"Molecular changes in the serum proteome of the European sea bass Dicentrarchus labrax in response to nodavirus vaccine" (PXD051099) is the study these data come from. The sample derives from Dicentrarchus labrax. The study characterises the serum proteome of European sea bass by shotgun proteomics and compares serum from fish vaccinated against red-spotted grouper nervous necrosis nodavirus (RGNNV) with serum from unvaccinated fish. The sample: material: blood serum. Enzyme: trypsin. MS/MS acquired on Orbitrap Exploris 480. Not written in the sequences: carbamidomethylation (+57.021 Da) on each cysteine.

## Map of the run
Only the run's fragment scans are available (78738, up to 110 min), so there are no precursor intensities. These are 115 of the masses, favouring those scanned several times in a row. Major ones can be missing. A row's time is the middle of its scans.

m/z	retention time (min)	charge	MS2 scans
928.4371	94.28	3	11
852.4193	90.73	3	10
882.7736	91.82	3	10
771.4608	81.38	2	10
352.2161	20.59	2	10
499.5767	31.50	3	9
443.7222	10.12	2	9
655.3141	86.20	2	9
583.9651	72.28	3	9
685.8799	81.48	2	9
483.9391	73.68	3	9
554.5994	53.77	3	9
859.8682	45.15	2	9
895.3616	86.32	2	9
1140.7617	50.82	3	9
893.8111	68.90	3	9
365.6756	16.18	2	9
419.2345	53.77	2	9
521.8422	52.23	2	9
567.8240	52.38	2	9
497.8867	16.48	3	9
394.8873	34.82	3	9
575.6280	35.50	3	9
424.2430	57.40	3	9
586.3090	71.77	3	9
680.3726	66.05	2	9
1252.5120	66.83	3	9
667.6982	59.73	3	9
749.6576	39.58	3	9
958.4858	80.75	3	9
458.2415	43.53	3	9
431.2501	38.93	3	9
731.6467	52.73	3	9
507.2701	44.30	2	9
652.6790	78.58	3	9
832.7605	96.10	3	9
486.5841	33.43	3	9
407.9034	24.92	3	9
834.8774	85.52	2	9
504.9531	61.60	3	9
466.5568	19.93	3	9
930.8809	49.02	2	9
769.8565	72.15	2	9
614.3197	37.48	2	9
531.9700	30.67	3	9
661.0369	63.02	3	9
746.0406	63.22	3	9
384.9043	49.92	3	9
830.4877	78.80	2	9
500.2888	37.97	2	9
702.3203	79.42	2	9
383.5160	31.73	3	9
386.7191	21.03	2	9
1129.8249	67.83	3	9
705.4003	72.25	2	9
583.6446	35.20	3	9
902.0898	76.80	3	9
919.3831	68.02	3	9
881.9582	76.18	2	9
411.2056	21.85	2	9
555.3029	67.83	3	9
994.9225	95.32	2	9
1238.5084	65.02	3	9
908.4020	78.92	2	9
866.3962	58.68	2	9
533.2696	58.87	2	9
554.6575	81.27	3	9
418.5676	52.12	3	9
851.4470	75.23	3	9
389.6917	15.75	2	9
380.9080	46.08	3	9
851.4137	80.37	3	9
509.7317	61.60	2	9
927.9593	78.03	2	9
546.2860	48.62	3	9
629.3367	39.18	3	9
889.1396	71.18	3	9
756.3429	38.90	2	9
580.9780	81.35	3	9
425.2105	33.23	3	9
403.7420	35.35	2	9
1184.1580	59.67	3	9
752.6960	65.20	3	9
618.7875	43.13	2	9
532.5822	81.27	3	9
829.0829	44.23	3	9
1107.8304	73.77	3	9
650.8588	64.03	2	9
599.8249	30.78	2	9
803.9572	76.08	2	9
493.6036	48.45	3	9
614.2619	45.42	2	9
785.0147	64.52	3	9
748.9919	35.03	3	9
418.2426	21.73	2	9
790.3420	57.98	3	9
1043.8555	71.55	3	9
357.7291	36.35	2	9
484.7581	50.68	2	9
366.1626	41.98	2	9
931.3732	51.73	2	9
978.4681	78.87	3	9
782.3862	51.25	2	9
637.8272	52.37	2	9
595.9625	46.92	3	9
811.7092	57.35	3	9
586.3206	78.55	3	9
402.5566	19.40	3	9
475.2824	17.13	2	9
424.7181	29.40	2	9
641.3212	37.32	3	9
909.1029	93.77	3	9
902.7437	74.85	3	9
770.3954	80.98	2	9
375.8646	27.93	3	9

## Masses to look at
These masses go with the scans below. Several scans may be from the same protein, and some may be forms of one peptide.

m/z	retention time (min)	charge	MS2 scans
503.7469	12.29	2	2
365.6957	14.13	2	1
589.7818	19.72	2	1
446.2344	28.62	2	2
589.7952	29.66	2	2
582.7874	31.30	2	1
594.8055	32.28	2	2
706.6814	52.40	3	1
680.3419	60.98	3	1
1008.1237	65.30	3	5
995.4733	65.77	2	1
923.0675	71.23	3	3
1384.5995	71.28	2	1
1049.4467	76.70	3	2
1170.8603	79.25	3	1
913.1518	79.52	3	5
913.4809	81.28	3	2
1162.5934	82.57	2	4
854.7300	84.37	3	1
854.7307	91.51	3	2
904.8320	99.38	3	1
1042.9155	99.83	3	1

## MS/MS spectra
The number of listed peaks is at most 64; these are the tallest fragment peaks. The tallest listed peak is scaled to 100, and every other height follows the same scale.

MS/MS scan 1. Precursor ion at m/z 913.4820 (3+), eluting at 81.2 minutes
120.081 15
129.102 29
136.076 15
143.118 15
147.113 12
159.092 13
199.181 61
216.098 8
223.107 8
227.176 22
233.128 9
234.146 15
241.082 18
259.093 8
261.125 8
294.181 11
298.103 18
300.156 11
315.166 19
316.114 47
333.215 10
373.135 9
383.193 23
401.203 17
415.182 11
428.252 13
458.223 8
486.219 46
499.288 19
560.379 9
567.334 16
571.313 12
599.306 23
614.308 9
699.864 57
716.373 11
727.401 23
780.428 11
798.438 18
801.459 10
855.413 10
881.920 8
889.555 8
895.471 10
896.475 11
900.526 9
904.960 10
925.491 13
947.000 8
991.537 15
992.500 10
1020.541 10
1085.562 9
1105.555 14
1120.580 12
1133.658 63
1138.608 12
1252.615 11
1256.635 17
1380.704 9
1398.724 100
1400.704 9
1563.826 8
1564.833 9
Matches:
#1 LLGSQAEFSQLSN[+0.9840]TQPFTIDKVVSK	tentative
#2 LLGSQAEFSQLSNTQ[+0.9840]PFTIDKVVSK	doubtful
#3 LLGSQAEFSQ[+0.9840]LSNTQPFTIDKVVSK	doubtful
These differ only in where the modification sits.
Annotation, assuming the first:
- 147.113: y_1
- 234.146: y_2
- 333.215: y_3
- 560.379: y_5
- 1133.658: y_10
- 567.334: y_10^2+
- 1564.833: y_14
- 947.000: y_17^2+
- 1020.541: y_18^2+
- 1120.580: y_20^2+
- 1256.635: y_23^2+
- 227.176: b_2
- 499.288: b_5
- 129.102: y_1-H2O
- 199.181: a_2
- 120.081: imm(F)

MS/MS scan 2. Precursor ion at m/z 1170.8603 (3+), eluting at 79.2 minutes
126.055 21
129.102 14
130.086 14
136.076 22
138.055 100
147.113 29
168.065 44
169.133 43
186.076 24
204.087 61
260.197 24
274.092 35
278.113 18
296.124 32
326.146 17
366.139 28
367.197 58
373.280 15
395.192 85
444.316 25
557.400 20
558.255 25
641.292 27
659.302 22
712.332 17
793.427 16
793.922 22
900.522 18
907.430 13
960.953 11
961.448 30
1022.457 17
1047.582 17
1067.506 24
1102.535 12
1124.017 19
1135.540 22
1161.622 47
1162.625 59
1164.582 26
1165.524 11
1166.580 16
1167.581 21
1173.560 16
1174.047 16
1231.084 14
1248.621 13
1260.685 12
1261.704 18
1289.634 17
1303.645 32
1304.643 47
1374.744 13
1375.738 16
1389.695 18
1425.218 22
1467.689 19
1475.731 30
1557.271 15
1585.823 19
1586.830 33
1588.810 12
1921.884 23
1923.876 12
Matches:
#1 SNCVQSGSALRDCVTSDSSSYILDLACSDSVR picked at isotope +1	tentative
Annotation:
- 907.430: y_8
- 1022.457: y_9
- 1135.540: y_10
- 1248.621: y_11
- 136.076: imm(Y)

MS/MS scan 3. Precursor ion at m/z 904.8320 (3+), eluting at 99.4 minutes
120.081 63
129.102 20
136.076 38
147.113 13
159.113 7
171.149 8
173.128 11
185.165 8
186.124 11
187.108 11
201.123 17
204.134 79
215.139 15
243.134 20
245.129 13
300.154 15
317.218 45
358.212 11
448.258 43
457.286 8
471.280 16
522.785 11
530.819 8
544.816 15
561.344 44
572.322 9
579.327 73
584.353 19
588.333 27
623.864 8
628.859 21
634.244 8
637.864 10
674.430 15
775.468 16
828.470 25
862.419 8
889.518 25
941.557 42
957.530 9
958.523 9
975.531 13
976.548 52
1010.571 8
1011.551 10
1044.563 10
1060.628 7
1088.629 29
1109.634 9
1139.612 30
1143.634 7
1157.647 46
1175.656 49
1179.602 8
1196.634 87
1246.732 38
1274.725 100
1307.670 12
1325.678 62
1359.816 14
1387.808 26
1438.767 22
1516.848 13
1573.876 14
Matches:
#1 LSINRPFLFSVIEGYSNTILMLGK	confident
Annotation:
- 147.113: y_1
- 204.134: y_2
- 317.218: y_3
- 159.113: y_3^2+
- 448.258: y_4
- 561.344: y_5
- 674.430: y_6
- 775.468: y_7
- 889.518: y_8
- 976.548: y_9
- 1139.612: y_10
- 1196.634: y_11
- 1325.678: y_12
- 1438.767: y_13
- 201.123: b_2
- 584.353: b_5
- 828.470: b_7
- 941.557: b_8
- 471.280: b_8^2+
- 1088.629: b_9
- 544.816: b_9^2+
- 1175.656: b_10
- 588.333: b_10^2+
- 1274.725: b_11
- 637.864: b_11^2+
- 1387.808: b_12
- 1516.848: b_13
- 1573.876: b_14
- 129.102: y_1-H2O
- 186.124: y_2-H2O
- 187.108: y_2-NH3
- 1179.602: y_11-NH3
- 1307.670: y_12-H2O
- 1157.647: b_10-H2O
- 579.327: b_10-H2O^2+
- 628.859: b_11-H2O^2+
- 173.128: a_2
- 1060.628: a_9
- 1246.732: a_11
- 1359.816: a_12
- 215.139: internal TI
- 243.134: internal IE
- 245.129: internal PF
- 300.154: internal IEG
- 358.212: internal PFL
- 120.081: imm(F)
- 136.076: imm(Y)

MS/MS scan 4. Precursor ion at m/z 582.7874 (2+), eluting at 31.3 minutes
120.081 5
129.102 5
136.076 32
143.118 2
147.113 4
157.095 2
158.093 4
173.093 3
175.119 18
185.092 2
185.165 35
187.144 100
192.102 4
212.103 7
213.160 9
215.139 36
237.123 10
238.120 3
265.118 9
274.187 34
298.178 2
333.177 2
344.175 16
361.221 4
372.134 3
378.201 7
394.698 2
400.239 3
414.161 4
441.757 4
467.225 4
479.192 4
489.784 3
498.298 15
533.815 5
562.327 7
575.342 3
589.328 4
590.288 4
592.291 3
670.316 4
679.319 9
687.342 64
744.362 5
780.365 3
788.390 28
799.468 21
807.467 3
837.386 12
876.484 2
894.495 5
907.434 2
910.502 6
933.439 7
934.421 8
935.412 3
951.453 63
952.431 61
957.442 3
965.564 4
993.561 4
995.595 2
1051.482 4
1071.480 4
Matches:
#1 LVDGTSLCSGR	confident
Annotation:
- 175.119: y_1
- 592.291: y_5
- 679.319: y_6
- 780.365: y_7
- 837.386: y_8
- 952.431: y_9
- 1051.482: y_10
- 213.160: b_2
- 933.439: b_9
- 158.093: y_1-NH3
- 934.421: y_9-H2O
- 185.165: a_2
Probably mixed in: TLYTPNSDVR, 2+, precursor 583.30. Ions: b_2 215.139, y_2 274.187, b_3 378.201, y_5 590.288, y_6 687.342, y_7 788.390, y_8 951.453

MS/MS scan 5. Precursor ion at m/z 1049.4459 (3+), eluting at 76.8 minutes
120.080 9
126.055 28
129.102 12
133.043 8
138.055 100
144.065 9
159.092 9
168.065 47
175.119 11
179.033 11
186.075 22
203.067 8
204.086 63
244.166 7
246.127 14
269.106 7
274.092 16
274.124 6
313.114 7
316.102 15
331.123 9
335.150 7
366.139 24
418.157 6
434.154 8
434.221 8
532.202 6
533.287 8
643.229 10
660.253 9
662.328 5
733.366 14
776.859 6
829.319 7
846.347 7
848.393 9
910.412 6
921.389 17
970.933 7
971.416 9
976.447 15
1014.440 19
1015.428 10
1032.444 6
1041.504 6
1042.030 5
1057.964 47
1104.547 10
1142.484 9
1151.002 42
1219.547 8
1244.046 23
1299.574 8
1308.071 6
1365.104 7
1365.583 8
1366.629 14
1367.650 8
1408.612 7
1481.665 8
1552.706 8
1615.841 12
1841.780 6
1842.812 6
Matches:
#1 SDQSNQWWSSVCEADFDKQDAEVVCR	confident
Annotation:
- 175.119: y_1
- 335.150: y_2
- 434.221: y_3
- 533.287: y_4
- 662.328: y_5
- 733.366: y_6
- 848.393: y_7
- 976.447: y_8
- 1104.547: y_9
- 1366.629: y_11
- 1481.665: y_12
- 1552.706: y_13
- 776.859: y_13^2+
- 1841.780: y_15
- 921.389: y_15^2+
- 970.933: y_16^2+
- 1014.440: y_17^2+
- 1057.964: y_18^2+
- 1151.002: y_19^2+
- 1244.046: y_20^2+
- 1308.071: y_21^2+
- 1365.104: y_22^2+
- 1408.612: y_23^2+
- 203.067: b_2
- 331.123: b_3
- 418.157: b_4
- 532.202: b_5
- 660.253: b_6
- 846.347: b_7
- 1142.484: y_19-NH3^2+
- 1299.574: y_21-NH3^2+
- 313.114: b_3-H2O
- 643.229: b_6-NH3
- 829.319: b_7-NH3
- 120.080: imm(F)
- 133.043: imm(C(cam))
- 159.092: imm(W)

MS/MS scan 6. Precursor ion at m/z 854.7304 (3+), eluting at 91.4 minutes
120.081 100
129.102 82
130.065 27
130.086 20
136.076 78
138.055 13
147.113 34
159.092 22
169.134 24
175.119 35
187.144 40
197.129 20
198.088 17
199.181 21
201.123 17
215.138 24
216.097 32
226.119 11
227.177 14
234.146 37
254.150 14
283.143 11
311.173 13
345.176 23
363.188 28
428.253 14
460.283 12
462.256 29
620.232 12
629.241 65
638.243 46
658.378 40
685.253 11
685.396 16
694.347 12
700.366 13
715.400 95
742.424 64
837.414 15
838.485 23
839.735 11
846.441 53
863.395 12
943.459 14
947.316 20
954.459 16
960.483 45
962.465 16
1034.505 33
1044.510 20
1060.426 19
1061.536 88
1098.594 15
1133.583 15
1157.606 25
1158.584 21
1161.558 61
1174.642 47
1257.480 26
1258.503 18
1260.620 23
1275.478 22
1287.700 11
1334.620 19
Matches:
#1 FSM[+15.9949]SSEM[+15.9949]DLNTLLTNMGPVVESK	confident
Annotation:
- 147.113: y_1
- 234.146: y_2
- 363.188: y_3
- 462.256: y_4
- 658.378: y_6
- 715.400: y_7
- 846.441: y_8
- 960.483: y_9
- 1061.536: y_10
- 1287.700: y_12
- 685.253: b_6
- 947.316: b_8
- 1275.478: b_11
- 129.102: y_1-H2O
- 130.086: y_1-NH3
- 345.176: y_3-H2O
- 943.459: y_9-NH3
- 1044.510: y_10-NH3
- 1257.480: b_11-H2O
- 254.150: internal GPV
- 120.081: imm(F)

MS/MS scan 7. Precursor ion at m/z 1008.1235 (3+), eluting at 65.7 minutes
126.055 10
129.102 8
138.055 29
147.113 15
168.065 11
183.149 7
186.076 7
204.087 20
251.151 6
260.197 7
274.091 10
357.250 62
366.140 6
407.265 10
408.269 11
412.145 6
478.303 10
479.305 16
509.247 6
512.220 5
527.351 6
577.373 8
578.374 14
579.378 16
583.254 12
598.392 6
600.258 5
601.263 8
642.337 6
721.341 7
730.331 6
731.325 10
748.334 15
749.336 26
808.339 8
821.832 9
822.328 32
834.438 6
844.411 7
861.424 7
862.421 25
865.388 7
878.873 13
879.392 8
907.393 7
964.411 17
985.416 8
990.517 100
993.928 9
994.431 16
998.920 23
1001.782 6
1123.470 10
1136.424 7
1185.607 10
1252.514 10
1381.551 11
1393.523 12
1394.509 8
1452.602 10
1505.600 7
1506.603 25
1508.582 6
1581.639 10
Matches:
#1 VRFDMSEEEEEAEQQDNTQEAGIPLK	confident
Annotation:
- 147.113: y_1
- 260.197: y_2
- 357.250: y_3
- 527.351: y_5
- 598.392: y_6
- 1185.607: y_11
- 865.388: b_7
- 994.431: b_8
- 1123.470: b_9
- 1252.514: b_10
- 1381.551: b_11
- 1452.602: b_12
- 1581.639: b_13
- 129.102: y_1-H2O

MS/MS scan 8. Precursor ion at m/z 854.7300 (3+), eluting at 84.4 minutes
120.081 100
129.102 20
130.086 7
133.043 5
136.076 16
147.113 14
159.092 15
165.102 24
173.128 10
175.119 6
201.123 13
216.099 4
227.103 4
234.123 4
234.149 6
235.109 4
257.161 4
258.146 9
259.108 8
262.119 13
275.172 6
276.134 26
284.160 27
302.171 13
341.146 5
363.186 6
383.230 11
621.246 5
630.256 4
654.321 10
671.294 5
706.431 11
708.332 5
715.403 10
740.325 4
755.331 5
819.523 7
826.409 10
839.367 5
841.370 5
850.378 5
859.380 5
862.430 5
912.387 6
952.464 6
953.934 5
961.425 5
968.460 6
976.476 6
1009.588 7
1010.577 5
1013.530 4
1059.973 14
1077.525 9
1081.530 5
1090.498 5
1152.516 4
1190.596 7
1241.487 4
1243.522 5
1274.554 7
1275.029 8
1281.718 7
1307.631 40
Matches:
#1 FSMSSEM[+15.9949]DLNTLLTNM[+15.9949]GPVVESK	tentative
#2 FSM[+15.9949]SSEMDLNTLLTNM[+15.9949]GPVVESK	tentative
These differ only in where the modification sits.
Annotation, assuming the first:
- 147.113: y_1
- 234.149: y_2
- 363.186: y_3
- 715.403: y_7
- 862.430: y_8
- 976.476: y_9
- 1077.525: y_10
- 1190.596: y_11
- 235.109: b_2
- 129.102: y_1-H2O
- 130.086: y_1-NH3
- 1013.530: y_10-CH4SO
- 1090.498: y_20-NH3^2+
- 1241.487: b_11-H2O
- 120.081: imm(F)

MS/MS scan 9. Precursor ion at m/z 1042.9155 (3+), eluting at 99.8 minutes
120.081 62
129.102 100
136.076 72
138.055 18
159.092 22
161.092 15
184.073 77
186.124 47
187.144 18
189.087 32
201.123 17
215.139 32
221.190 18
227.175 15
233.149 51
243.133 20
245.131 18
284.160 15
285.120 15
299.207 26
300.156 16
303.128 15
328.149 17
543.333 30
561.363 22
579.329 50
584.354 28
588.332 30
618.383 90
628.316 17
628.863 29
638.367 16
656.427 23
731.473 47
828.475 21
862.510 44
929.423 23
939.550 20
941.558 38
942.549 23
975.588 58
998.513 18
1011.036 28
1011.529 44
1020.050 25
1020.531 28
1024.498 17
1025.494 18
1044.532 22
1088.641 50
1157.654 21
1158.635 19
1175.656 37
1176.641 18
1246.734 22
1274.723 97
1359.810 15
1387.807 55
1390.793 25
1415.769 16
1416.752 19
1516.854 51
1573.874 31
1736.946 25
Against scan 3, the neutral mass is about 414.25 Da heavier. Shared peaks include that scan's b_8, b_9, b_10, b_10^2+, b_11, b_12, b_13 and b_14. Shifted by that mass: scan 3's y_1 to 561.363 (y_5 here), y_2 to 618.383 (y_6 here), y_3 to 731.473 (y_7 here), y_4 to 862.510 (y_8 here), y_5 to 975.588 (y_9 here).
Matches:
#1 LSINRPFLFSVIEGYSNTILMLGKISTL	confident
Annotation:
- 233.149: y_2
- 561.363: y_5
- 618.383: y_6
- 731.473: y_7
- 862.510: y_8
- 975.588: y_9
- 1390.793: y_13
- 201.123: b_2
- 584.354: b_5
- 828.475: b_7
- 941.558: b_8
- 1088.641: b_9
- 1175.656: b_10
- 588.332: b_10^2+
- 1274.723: b_11
- 1387.807: b_12
- 1516.854: b_13
- 1573.874: b_14
- 1736.946: b_15
- 1020.050: b_18^2+
- 215.139: y_2-H2O
- 284.160: b_5-NH3^2+
- 1157.654: b_10-H2O
- 1158.635: b_10-NH3
- 579.329: b_10-H2O^2+
- 628.863: b_11-H2O^2+
- 1011.036: b_18-H2O^2+
- 1011.529: b_18-NH3^2+
- 1246.734: a_11
- 1359.810: a_12
- 161.092: internal ST-CO
- 186.124: internal GK
- 189.087: internal ST
- 227.175: internal IL
- 243.133: internal IE
- 245.131: internal PF
- 285.120: internal SNT-H2O
- 299.207: internal LGK
- 300.156: internal IEG
- 303.128: internal SNT
- 120.081: imm(F)
- 136.076: imm(Y)

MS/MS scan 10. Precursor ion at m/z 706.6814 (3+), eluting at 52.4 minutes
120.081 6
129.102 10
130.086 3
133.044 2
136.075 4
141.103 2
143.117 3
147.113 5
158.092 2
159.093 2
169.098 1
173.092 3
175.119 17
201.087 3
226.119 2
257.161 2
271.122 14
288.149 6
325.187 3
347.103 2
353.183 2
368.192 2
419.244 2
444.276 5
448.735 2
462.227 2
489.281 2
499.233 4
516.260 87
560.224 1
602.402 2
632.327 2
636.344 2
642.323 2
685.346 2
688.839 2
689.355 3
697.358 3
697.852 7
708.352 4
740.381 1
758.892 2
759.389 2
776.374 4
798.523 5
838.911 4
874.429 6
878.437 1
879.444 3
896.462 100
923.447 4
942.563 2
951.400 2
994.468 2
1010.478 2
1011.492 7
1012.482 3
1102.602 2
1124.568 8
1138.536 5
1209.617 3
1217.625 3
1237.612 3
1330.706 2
Matches:
#1 EAAVACGELDCGSPVSVLRK	fairly confident
Annotation:
- 147.113: y_1
- 602.402: y_5
- 798.523: y_7
- 942.563: y_9
- 1102.602: y_10
- 1217.625: y_11
- 1330.706: y_12
- 758.892: y_14^2+
- 838.911: y_15^2+
- 874.429: y_16^2+
- 201.087: b_2
- 129.102: y_1-H2O
- 130.086: y_1-NH3
- 353.183: b_4-H2O
- 173.092: a_2
- 133.044: imm(C(cam))
- 759.389: y_14^2+ M+1

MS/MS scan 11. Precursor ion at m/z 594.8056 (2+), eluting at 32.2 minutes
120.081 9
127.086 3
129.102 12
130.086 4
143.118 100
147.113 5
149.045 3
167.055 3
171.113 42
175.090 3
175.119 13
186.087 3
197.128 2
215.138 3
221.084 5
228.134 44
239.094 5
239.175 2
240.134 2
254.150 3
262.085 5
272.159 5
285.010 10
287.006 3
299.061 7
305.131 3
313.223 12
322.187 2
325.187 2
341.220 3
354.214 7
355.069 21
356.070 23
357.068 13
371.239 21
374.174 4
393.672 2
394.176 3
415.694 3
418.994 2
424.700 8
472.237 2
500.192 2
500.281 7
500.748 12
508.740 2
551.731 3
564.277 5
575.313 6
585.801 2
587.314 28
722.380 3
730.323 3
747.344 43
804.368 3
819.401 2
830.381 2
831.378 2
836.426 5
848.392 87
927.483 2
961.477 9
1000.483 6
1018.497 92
Matches:
#1 AVGLTCSEPVR	confident
Annotation:
- 175.119: y_1
- 371.239: y_3
- 500.281: y_4
- 587.314: y_5
- 747.344: y_6
- 374.174: y_6^2+
- 848.392: y_7
- 424.700: y_7^2+
- 961.477: y_8
- 1018.497: y_9
- 171.113: b_2
- 228.134: b_3
- 341.220: b_4
- 354.214: y_3-NH3
- 730.323: y_6-NH3
- 830.381: y_7-H2O
- 415.694: y_7-H2O^2+
- 472.237: y_8-H2O^2+
- 1000.483: y_9-H2O
- 500.748: y_9-H2O^2+
- 143.118: a_2
- 313.223: a_4
- 585.801: prec-H2O^2+
- 197.128: internal PV
- 215.138: internal LT
- 254.150: internal GLT-H2O
- 262.085: internal TC
- 272.159: internal GLT
- 831.378: y_7-H2O M+1

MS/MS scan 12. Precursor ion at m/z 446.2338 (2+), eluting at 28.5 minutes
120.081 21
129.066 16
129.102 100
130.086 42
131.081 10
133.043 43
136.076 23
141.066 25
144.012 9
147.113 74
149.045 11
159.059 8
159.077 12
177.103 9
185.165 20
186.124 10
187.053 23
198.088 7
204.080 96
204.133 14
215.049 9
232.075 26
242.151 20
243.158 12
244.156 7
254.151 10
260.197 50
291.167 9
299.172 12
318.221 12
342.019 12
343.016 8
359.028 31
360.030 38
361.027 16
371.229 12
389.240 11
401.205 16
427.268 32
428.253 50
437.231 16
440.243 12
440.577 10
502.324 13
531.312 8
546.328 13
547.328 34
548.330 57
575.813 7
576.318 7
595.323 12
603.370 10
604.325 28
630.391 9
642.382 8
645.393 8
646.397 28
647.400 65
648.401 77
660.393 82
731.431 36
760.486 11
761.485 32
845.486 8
Matches:
#1 CAGTLELK	confident
Annotation:
- 147.113: y_1
- 260.197: y_2
- 389.240: y_3
- 502.324: y_4
- 603.370: y_5
- 660.393: y_6
- 731.431: y_7
- 232.075: b_2
- 129.102: y_1-H2O
- 130.086: y_1-NH3
- 371.229: y_3-H2O
- 642.382: y_6-H2O
- 133.043: a_1
- 204.080: a_2
- 437.231: prec-H2O^2+
- 401.205: internal GTLE

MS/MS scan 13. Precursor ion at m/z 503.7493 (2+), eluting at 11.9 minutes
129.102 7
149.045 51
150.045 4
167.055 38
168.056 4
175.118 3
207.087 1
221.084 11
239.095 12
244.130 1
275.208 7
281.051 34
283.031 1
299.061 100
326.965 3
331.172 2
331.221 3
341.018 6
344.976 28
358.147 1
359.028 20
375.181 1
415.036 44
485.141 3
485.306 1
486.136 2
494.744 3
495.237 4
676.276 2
Matches:
#1 KEESSDRR	fairly confident
Annotation:
- 175.118: y_1
- 331.221: y_2
- 375.181: y_6^2+
- 676.276: b_6
- 494.744: prec-H2O^2+
- 495.237: prec-NH3^2+

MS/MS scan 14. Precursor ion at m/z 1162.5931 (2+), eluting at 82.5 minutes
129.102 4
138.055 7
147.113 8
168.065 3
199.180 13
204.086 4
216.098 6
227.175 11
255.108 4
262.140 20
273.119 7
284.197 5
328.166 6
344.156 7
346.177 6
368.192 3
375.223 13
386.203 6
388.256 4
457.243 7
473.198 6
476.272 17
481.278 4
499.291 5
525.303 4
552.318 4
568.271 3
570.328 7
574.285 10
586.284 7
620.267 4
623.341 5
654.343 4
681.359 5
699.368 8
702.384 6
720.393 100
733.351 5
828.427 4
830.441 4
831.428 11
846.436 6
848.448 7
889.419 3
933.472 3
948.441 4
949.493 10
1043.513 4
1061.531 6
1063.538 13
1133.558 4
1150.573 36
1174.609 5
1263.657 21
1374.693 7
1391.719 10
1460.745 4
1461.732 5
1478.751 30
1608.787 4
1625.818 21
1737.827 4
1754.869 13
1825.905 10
Matches:
#1 LLGSQAEFSQLSNTQPFTIDK	confident
Annotation:
- 147.113: y_1
- 262.140: y_2
- 375.223: y_3
- 476.272: y_4
- 623.341: y_5
- 720.393: y_6
- 848.448: y_7
- 949.493: y_8
- 1063.538: y_9
- 1150.573: y_10
- 1263.657: y_11
- 1391.719: y_12
- 1478.751: y_13
- 1625.818: y_14
- 1754.869: y_15
- 1825.905: y_16
- 227.175: b_2
- 284.197: b_3
- 499.291: b_5
- 570.328: b_6
- 699.368: b_7
- 846.436: b_8
- 933.472: b_9
- 1061.531: b_10
- 1174.609: b_11
- 129.102: y_1-H2O
- 702.384: y_6-H2O
- 830.441: y_7-H2O
- 831.428: y_7-NH3
- 1133.558: y_10-NH3
- 1374.693: y_12-NH3
- 1460.745: y_13-H2O
- 1461.732: y_13-NH3
- 1608.787: y_14-NH3
- 1737.827: y_15-NH3
- 481.278: b_5-H2O
- 552.318: b_6-H2O
- 681.359: b_7-H2O
- 828.427: b_8-H2O
- 1043.513: b_10-H2O
- 199.180: a_2
- 216.098: internal SQ
- 255.108: internal GSQ-H2O
- 273.119: internal GSQ
- 328.166: internal PFT-H2O
- 344.156: internal NTQ
- 346.177: internal PFT
- 386.203: internal LGSQ
- 574.285: internal PFTID

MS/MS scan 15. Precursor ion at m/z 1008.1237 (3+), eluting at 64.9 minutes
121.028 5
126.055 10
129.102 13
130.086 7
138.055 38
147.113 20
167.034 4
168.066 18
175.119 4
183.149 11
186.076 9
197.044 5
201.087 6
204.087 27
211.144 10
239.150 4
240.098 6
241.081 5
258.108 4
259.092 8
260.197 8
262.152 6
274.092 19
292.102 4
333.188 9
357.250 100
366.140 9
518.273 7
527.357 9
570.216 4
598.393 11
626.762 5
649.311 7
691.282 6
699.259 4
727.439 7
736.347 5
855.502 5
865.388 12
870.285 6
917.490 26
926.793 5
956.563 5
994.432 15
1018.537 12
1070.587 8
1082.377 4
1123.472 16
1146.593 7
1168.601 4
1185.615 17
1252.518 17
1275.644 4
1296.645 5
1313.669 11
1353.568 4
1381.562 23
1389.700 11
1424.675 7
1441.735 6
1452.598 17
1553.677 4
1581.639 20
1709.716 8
Same precursor as scan 7. The peaks in common include that scan's b_12, b_13, y_1, y_2, y_3, y_5, y_6 and y_11.
Matches:
#1 VRFDMSEEEEEAEQQDNTQEAGIPLK	confident
Annotation:
- 147.113: y_1
- 260.197: y_2
- 357.250: y_3
- 527.357: y_5
- 598.393: y_6
- 727.439: y_7
- 855.502: y_8
- 1070.587: y_10
- 1185.615: y_11
- 1313.669: y_12
- 1441.735: y_13
- 518.273: b_4
- 649.311: b_5
- 736.347: b_6
- 865.388: b_7
- 994.432: b_8
- 1123.472: b_9
- 1252.518: b_10
- 626.762: b_10^2+
- 1381.562: b_11
- 691.282: b_11^2+
- 1452.598: b_12
- 1581.639: b_13
- 129.102: y_1-H2O
- 130.086: y_1-NH3
- 1296.645: y_12-NH3
- 239.150: b_2-NH3
- 1353.568: a_11
- 183.149: internal IP-CO
- 201.087: internal EA
- 211.144: internal IP
- 240.098: internal EQ-H2O
- 241.081: internal EE-H2O
- 258.108: internal EQ
- 259.092: internal EE

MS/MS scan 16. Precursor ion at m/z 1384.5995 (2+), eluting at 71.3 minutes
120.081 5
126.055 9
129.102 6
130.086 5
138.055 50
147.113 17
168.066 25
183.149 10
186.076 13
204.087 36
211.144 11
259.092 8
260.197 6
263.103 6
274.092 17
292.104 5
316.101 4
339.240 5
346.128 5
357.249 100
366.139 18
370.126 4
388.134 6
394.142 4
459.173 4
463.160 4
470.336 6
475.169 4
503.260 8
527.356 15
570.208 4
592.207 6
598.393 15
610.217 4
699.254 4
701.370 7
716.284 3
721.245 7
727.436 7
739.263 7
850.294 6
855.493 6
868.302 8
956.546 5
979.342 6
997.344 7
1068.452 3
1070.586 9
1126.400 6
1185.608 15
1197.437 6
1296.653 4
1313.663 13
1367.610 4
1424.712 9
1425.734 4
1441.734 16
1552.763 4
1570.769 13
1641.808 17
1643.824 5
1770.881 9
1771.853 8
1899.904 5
Matches:
#1 FDMSEEEEEAEQQDNTQEAGIPLK picked at isotope +1	confident
Annotation:
- 147.113: y_1
- 260.197: y_2
- 357.249: y_3
- 470.336: y_4
- 527.356: y_5
- 598.393: y_6
- 727.436: y_7
- 855.493: y_8
- 956.546: y_9
- 1070.586: y_10
- 1185.608: y_11
- 1313.663: y_12
- 1441.734: y_13
- 1570.769: y_14
- 1641.808: y_15
- 1770.881: y_16
- 1899.904: y_17
- 263.103: b_2
- 394.142: b_3
- 610.217: b_5
- 739.263: b_6
- 868.302: b_7
- 997.344: b_8
- 1126.400: b_9
- 1197.437: b_10
- 129.102: y_1-H2O
- 130.086: y_1-NH3
- 339.240: y_3-H2O
- 1296.653: y_12-NH3
- 1424.712: y_13-NH3
- 1552.763: y_14-H2O
- 463.160: b_4-H2O
- 592.207: b_5-H2O
- 721.245: b_6-H2O
- 850.294: b_7-H2O
- 979.342: b_8-H2O
- 183.149: internal IP-CO
- 211.144: internal IP
- 259.092: internal EE
- 346.128: internal SEE
- 370.126: internal EEE-H2O
- 388.134: internal EEE
- 459.173: internal EEEA
- 475.169: internal SEEE
- 120.081: imm(F)

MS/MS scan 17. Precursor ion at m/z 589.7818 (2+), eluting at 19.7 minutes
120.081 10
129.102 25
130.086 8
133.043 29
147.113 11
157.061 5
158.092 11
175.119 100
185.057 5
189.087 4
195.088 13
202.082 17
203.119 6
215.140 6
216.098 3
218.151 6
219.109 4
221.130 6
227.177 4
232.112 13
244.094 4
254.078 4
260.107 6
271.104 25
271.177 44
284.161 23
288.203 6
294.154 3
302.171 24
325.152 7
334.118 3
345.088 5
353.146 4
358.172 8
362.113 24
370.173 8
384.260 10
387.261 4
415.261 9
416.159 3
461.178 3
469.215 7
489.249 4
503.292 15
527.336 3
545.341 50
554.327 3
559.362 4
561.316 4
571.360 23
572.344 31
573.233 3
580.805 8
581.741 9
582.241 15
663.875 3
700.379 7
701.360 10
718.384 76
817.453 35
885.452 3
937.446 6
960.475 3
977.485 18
Matches:
#1 SNCVQSGSALR	confident
Annotation:
- 175.119: y_1
- 288.203: y_2
- 503.292: y_5
- 718.384: y_7
- 817.453: y_8
- 977.485: y_9
- 489.249: y_9^2+
- 202.082: b_2
- 362.113: b_3
- 461.178: b_4
- 158.092: y_1-NH3
- 271.177: y_2-NH3
- 700.379: y_7-H2O
- 701.360: y_7-NH3
- 185.057: b_2-NH3
- 345.088: b_3-NH3
- 334.118: a_3
- 216.098: internal QS
- 232.112: internal CV-CO
- 260.107: internal CV
- 133.043: imm(C(cam))

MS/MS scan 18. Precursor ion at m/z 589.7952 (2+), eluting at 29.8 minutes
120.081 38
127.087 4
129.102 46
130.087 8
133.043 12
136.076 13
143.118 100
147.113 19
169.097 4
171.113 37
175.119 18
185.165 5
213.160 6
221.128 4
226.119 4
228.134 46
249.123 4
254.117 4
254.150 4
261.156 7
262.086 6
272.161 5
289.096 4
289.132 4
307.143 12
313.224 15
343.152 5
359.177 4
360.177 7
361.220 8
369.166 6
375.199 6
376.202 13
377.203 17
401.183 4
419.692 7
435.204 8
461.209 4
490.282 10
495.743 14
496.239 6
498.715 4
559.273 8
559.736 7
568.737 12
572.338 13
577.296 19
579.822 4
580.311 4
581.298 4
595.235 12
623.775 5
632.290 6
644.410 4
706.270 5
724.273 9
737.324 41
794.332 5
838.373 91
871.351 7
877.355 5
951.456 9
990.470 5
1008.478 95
Matches:
#1 AVGLTCSESVR	confident
Annotation:
- 175.119: y_1
- 361.220: y_3
- 577.296: y_5
- 737.324: y_6
- 369.166: y_6^2+
- 838.373: y_7
- 419.692: y_7^2+
- 951.456: y_8
- 1008.478: y_9
- 171.113: b_2
- 228.134: b_3
- 990.470: y_9-H2O
- 143.118: a_2
- 254.150: internal GLT-H2O
- 262.086: internal TC
- 272.161: internal GLT
- 133.043: imm(C(cam))

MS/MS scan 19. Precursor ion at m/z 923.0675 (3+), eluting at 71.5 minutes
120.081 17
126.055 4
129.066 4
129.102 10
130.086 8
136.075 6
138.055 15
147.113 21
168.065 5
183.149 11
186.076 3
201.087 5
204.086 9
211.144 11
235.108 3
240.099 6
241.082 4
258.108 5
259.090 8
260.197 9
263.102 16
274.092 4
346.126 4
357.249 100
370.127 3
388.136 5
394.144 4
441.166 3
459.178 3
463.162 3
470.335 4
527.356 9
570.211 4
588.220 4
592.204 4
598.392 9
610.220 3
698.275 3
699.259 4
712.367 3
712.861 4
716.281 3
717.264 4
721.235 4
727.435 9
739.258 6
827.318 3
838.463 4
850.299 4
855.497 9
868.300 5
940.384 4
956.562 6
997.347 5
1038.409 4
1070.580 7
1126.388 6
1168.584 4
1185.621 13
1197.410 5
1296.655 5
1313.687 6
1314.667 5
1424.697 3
Against scan 7, the neutral mass is about 255.17 Da lighter. Recurring here: scan 7's y_1, y_2, y_3, y_5, y_6 and y_11. Moved by the same mass: scan 7's b_7 to 610.220 (b_5 here), b_8 to 739.258 (b_6 here), b_9 to 868.300 (b_7 here), b_10 to 997.347 (b_8 here), b_11 to 1126.388 (b_9 here).
Matches:
#1 FDMSEEEEEAEQQDNTQEAGIPLK	confident
Annotation:
- 147.113: y_1
- 260.197: y_2
- 357.249: y_3
- 470.335: y_4
- 527.356: y_5
- 598.392: y_6
- 727.435: y_7
- 855.497: y_8
- 1070.580: y_10
- 1185.621: y_11
- 1313.687: y_12
- 263.102: b_2
- 394.144: b_3
- 610.220: b_5
- 739.258: b_6
- 868.300: b_7
- 997.347: b_8
- 1126.388: b_9
- 1197.410: b_10
- 129.102: y_1-H2O
- 130.086: y_1-NH3
- 838.463: y_8-NH3
- 1168.584: y_11-NH3
- 1296.655: y_12-NH3
- 1424.697: y_13-NH3
- 712.367: y_13-H2O^2+
- 712.861: y_13-NH3^2+
- 463.162: b_4-H2O
- 592.204: b_5-H2O
- 850.299: b_7-H2O
- 235.108: a_2
- 129.066: internal AG
- 183.149: internal IP-CO
- 201.087: internal EA
- 211.144: internal IP
- 240.099: internal EQ-H2O
- 241.082: internal EE-H2O
- 258.108: internal EQ
- 259.090: internal EE
- 346.126: internal SEE
- 370.127: internal EEE-H2O
- 388.136: internal EEE
- 120.081: imm(F)

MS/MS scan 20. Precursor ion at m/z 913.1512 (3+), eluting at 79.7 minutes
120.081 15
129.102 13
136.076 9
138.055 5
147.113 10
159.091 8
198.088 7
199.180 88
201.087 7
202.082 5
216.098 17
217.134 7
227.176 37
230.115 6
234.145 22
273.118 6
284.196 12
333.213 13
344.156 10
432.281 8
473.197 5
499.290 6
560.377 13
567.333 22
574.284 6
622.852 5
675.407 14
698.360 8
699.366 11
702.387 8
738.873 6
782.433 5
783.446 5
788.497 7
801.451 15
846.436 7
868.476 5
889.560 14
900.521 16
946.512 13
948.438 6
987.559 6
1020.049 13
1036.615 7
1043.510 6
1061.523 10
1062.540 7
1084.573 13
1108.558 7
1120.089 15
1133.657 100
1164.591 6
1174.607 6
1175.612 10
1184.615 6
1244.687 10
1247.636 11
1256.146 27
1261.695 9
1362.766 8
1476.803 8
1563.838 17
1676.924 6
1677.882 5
Against scan 14, the neutral mass is about 413.26 Da heavier. Shared peaks include that scan's b_2, b_3, b_5, b_7, b_8, b_10, b_11 and y_1. Shifted by that mass: scan 14's y_2 to 675.407 (y_6 here), y_3 to 788.497 (y_7 here), y_5 to 1036.615 (y_9 here), y_6 to 1133.657 (y_10 here), y_7 to 1261.695 (y_11 here).
Matches:
#1 LLGSQAEFSQLSNTQPFTIDKVVSK	confident
Annotation:
- 147.113: y_1
- 234.145: y_2
- 333.213: y_3
- 432.281: y_4
- 560.377: y_5
- 675.407: y_6
- 788.497: y_7
- 1036.615: y_9
- 1133.657: y_10
- 567.333: y_10^2+
- 1261.695: y_11
- 1362.766: y_12
- 1476.803: y_13
- 1563.838: y_14
- 782.433: y_14^2+
- 1676.924: y_15
- 946.512: y_17^2+
- 1020.049: y_18^2+
- 1084.573: y_19^2+
- 1120.089: y_20^2+
- 1256.146: y_23^2+
- 227.176: b_2
- 284.196: b_3
- 499.290: b_5
- 699.366: b_7
- 846.436: b_8
- 1061.523: b_10
- 1174.607: b_11
- 129.102: y_1-H2O
- 1244.687: y_11-NH3
- 622.852: y_11-NH3^2+
- 1175.612: y_21-NH3^2+
- 1247.636: y_23-NH3^2+
- 1043.510: b_10-H2O
- 199.180: a_2
- 198.088: internal SQ-H2O
- 201.087: internal AE
- 202.082: internal SN
- 216.098: internal SQ
- 230.115: internal TQ
- 273.118: internal GSQ
- 344.156: internal NTQ
- 574.284: internal PFTID
- 702.387: internal PFTIDK
- 120.081: imm(F)

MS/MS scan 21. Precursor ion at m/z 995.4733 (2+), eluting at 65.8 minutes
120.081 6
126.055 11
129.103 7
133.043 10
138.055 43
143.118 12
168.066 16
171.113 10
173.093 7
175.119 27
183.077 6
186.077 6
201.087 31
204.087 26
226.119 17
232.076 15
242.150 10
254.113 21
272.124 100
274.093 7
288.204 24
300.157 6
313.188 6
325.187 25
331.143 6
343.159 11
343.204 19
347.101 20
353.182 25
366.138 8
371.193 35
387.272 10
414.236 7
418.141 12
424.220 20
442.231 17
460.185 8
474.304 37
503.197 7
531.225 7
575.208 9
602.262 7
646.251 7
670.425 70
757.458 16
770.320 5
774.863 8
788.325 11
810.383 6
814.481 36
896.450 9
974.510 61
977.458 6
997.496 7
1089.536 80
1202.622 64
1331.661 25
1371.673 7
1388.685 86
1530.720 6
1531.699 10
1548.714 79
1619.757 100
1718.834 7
Against scan 10, the neutral mass is about 128.09 Da lighter. Shared peaks include that scan's b_2. Moved by the same mass: that scan's y_5 to 474.304 (y_4 here), y_7 to 670.425 (y_6 here), y_9 to 814.481 (y_8 here), y_10 to 974.510 (y_9 here), y_11 to 1089.536 (y_10 here).
Matches:
#1 EAAVACGELDCGSPVSVLR	confident
Annotation:
- 175.119: y_1
- 288.204: y_2
- 387.272: y_3
- 474.304: y_4
- 670.425: y_6
- 757.458: y_7
- 814.481: y_8
- 974.510: y_9
- 1089.536: y_10
- 1202.622: y_11
- 1331.661: y_12
- 1388.685: y_13
- 1548.714: y_14
- 774.863: y_14^2+
- 1619.757: y_15
- 810.383: y_15^2+
- 1718.834: y_16
- 201.087: b_2
- 272.124: b_3
- 371.193: b_4
- 442.231: b_5
- 602.262: b_6
- 788.325: b_8
- 1530.720: y_14-H2O
- 1531.699: y_14-NH3
- 183.077: b_2-H2O
- 254.113: b_3-H2O
- 353.182: b_4-H2O
- 424.220: b_5-H2O
- 770.320: b_8-H2O
- 173.093: a_2
- 414.236: a_5
- 143.118: internal AV-CO
- 171.113: internal AV
- 232.076: internal AC
- 242.150: internal AAV
- 300.157: internal GEL
- 313.188: internal AAVA
- 331.143: internal VAC
- 347.101: internal CGE
- 418.141: internal ACGE
- 460.185: internal CGEL
- 133.043: imm(C(cam))

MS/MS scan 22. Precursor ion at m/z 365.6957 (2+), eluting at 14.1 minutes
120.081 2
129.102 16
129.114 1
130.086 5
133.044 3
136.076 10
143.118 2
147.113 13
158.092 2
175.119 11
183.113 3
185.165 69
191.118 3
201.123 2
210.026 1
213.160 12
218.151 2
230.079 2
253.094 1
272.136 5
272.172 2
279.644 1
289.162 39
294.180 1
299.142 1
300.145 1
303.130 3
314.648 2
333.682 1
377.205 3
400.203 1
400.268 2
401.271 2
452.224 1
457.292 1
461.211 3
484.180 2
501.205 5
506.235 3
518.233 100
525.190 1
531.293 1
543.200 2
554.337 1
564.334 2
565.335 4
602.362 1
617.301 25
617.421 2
Matches:
#1 LVGGDNR	confident
Annotation:
- 175.119: y_1
- 289.162: y_2
- 461.211: y_4
- 518.233: y_5
- 617.301: y_6
- 213.160: b_2
- 158.092: y_1-NH3
- 272.136: y_2-NH3
- 501.205: y_5-NH3
- 300.145: y_6-H2O^2+
- 185.165: a_2
- 230.079: internal DN
- 129.114: imm(R)

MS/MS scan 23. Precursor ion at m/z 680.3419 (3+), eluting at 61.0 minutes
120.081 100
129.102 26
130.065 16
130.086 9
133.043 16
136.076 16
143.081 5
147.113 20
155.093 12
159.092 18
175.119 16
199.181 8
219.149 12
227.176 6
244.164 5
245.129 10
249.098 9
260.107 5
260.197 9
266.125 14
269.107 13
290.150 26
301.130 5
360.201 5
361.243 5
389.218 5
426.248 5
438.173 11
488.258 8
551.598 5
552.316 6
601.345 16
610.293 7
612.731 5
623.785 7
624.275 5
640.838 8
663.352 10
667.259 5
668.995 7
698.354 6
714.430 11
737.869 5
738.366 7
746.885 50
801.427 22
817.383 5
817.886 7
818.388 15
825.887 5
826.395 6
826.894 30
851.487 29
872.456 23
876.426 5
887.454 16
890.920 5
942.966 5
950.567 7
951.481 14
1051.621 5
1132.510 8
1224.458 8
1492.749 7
Matches:
#1 HQGDWRPVGDSLSGWTLK	fairly confident
Annotation:
- 147.113: y_1
- 260.197: y_2
- 361.243: y_3
- 801.427: y_14^2+
- 887.454: y_16^2+
- 951.481: y_17^2+
- 266.125: b_2
- 438.173: b_4
- 129.102: y_1-H2O
- 130.086: y_1-NH3
- 942.966: y_17-NH3^2+
- 249.098: b_2-NH3
- 159.092: imm(W)

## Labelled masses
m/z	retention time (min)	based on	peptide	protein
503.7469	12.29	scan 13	KEESSDRR	SRCR domain-containing protein (A0A8C4DVX8)
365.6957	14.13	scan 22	LVGGDNR	SRCR domain-containing protein (A0A8C4DVX8)
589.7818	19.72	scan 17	SNCVQSGSALR	SRCR domain-containing protein (A0A8C4DVX8)
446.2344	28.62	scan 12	CAGTLELK	SRCR domain-containing protein (A0A8C4DVX8)
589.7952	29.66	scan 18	AVGLTCSESVR	SRCR domain-containing protein (A0A8C4DVX8)
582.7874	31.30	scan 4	LVDGTSLCSGR	SRCR domain-containing protein (A0A8C4DVX8)
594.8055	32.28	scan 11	AVGLTCSEPVR	SRCR domain-containing protein (A0A8C4DVX8)
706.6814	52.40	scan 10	EAAVACGELDCGSPVSVLRK	SRCR domain-containing protein (A0A8C4DVX8)
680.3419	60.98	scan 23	HQGDWRPVGDSLSGWTLK	SRCR domain-containing protein (A0A8C4DVX8)
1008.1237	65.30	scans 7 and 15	VRFDMSEEEEEAEQQDNTQEAGIPLK	agt
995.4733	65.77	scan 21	EAAVACGELDCGSPVSVLR	SRCR domain-containing protein (A0A8C4DVX8)
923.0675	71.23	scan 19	FDMSEEEEEAEQQDNTQEAGIPLK	agt
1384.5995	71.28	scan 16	FDMSEEEEEAEQQDNTQEAGIPLK picked at isotope +1	agt
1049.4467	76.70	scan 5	SDQSNQWWSSVCEADFDKQDAEVVCR	SRCR domain-containing protein (A0A8C4DVX8)
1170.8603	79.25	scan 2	SNCVQSGSALRDCVTSDSSSYILDLACSDSVR picked at isotope +1 (uncertain)	SRCR domain-containing protein (A0A8C4DVX8), if the peptide is right
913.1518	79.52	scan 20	LLGSQAEFSQLSNTQPFTIDKVVSK	agt
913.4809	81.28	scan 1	LLGSQAEFSQLSN[+0.9840]TQPFTIDKVVSK (site uncertain)	agt
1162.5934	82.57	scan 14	LLGSQAEFSQLSNTQPFTIDK	agt
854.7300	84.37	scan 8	FSMSSEM[+15.9949]DLNTLLTNM[+15.9949]GPVVESK (site uncertain)	agt
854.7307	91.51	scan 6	FSM[+15.9949]SSEM[+15.9949]DLNTLLTNMGPVVESK	agt
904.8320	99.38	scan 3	LSINRPFLFSVIEGYSNTILMLGK	agt
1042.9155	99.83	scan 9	LSINRPFLFSVIEGYSNTILMLGKISTL	agt

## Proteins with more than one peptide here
- Scans 1, 3, 6, 7, 8, 9, 14, 15, 16, 19 and 20: 7 peptides of Angiotensinogen (agt, A0A8C4E112). These scans cover residues 361-462 of its 462 residues.
- Scans 4, 5, 10, 11, 12, 13, 17, 18, 21, 22 and 23: 11 peptides of SRCR domain-containing protein (A0A8C4DVX8). These scans cover residues 61-71, 155-225, 231-241, 278-303 and 357-367 of its 505 residues. Scan 2 may belong here too.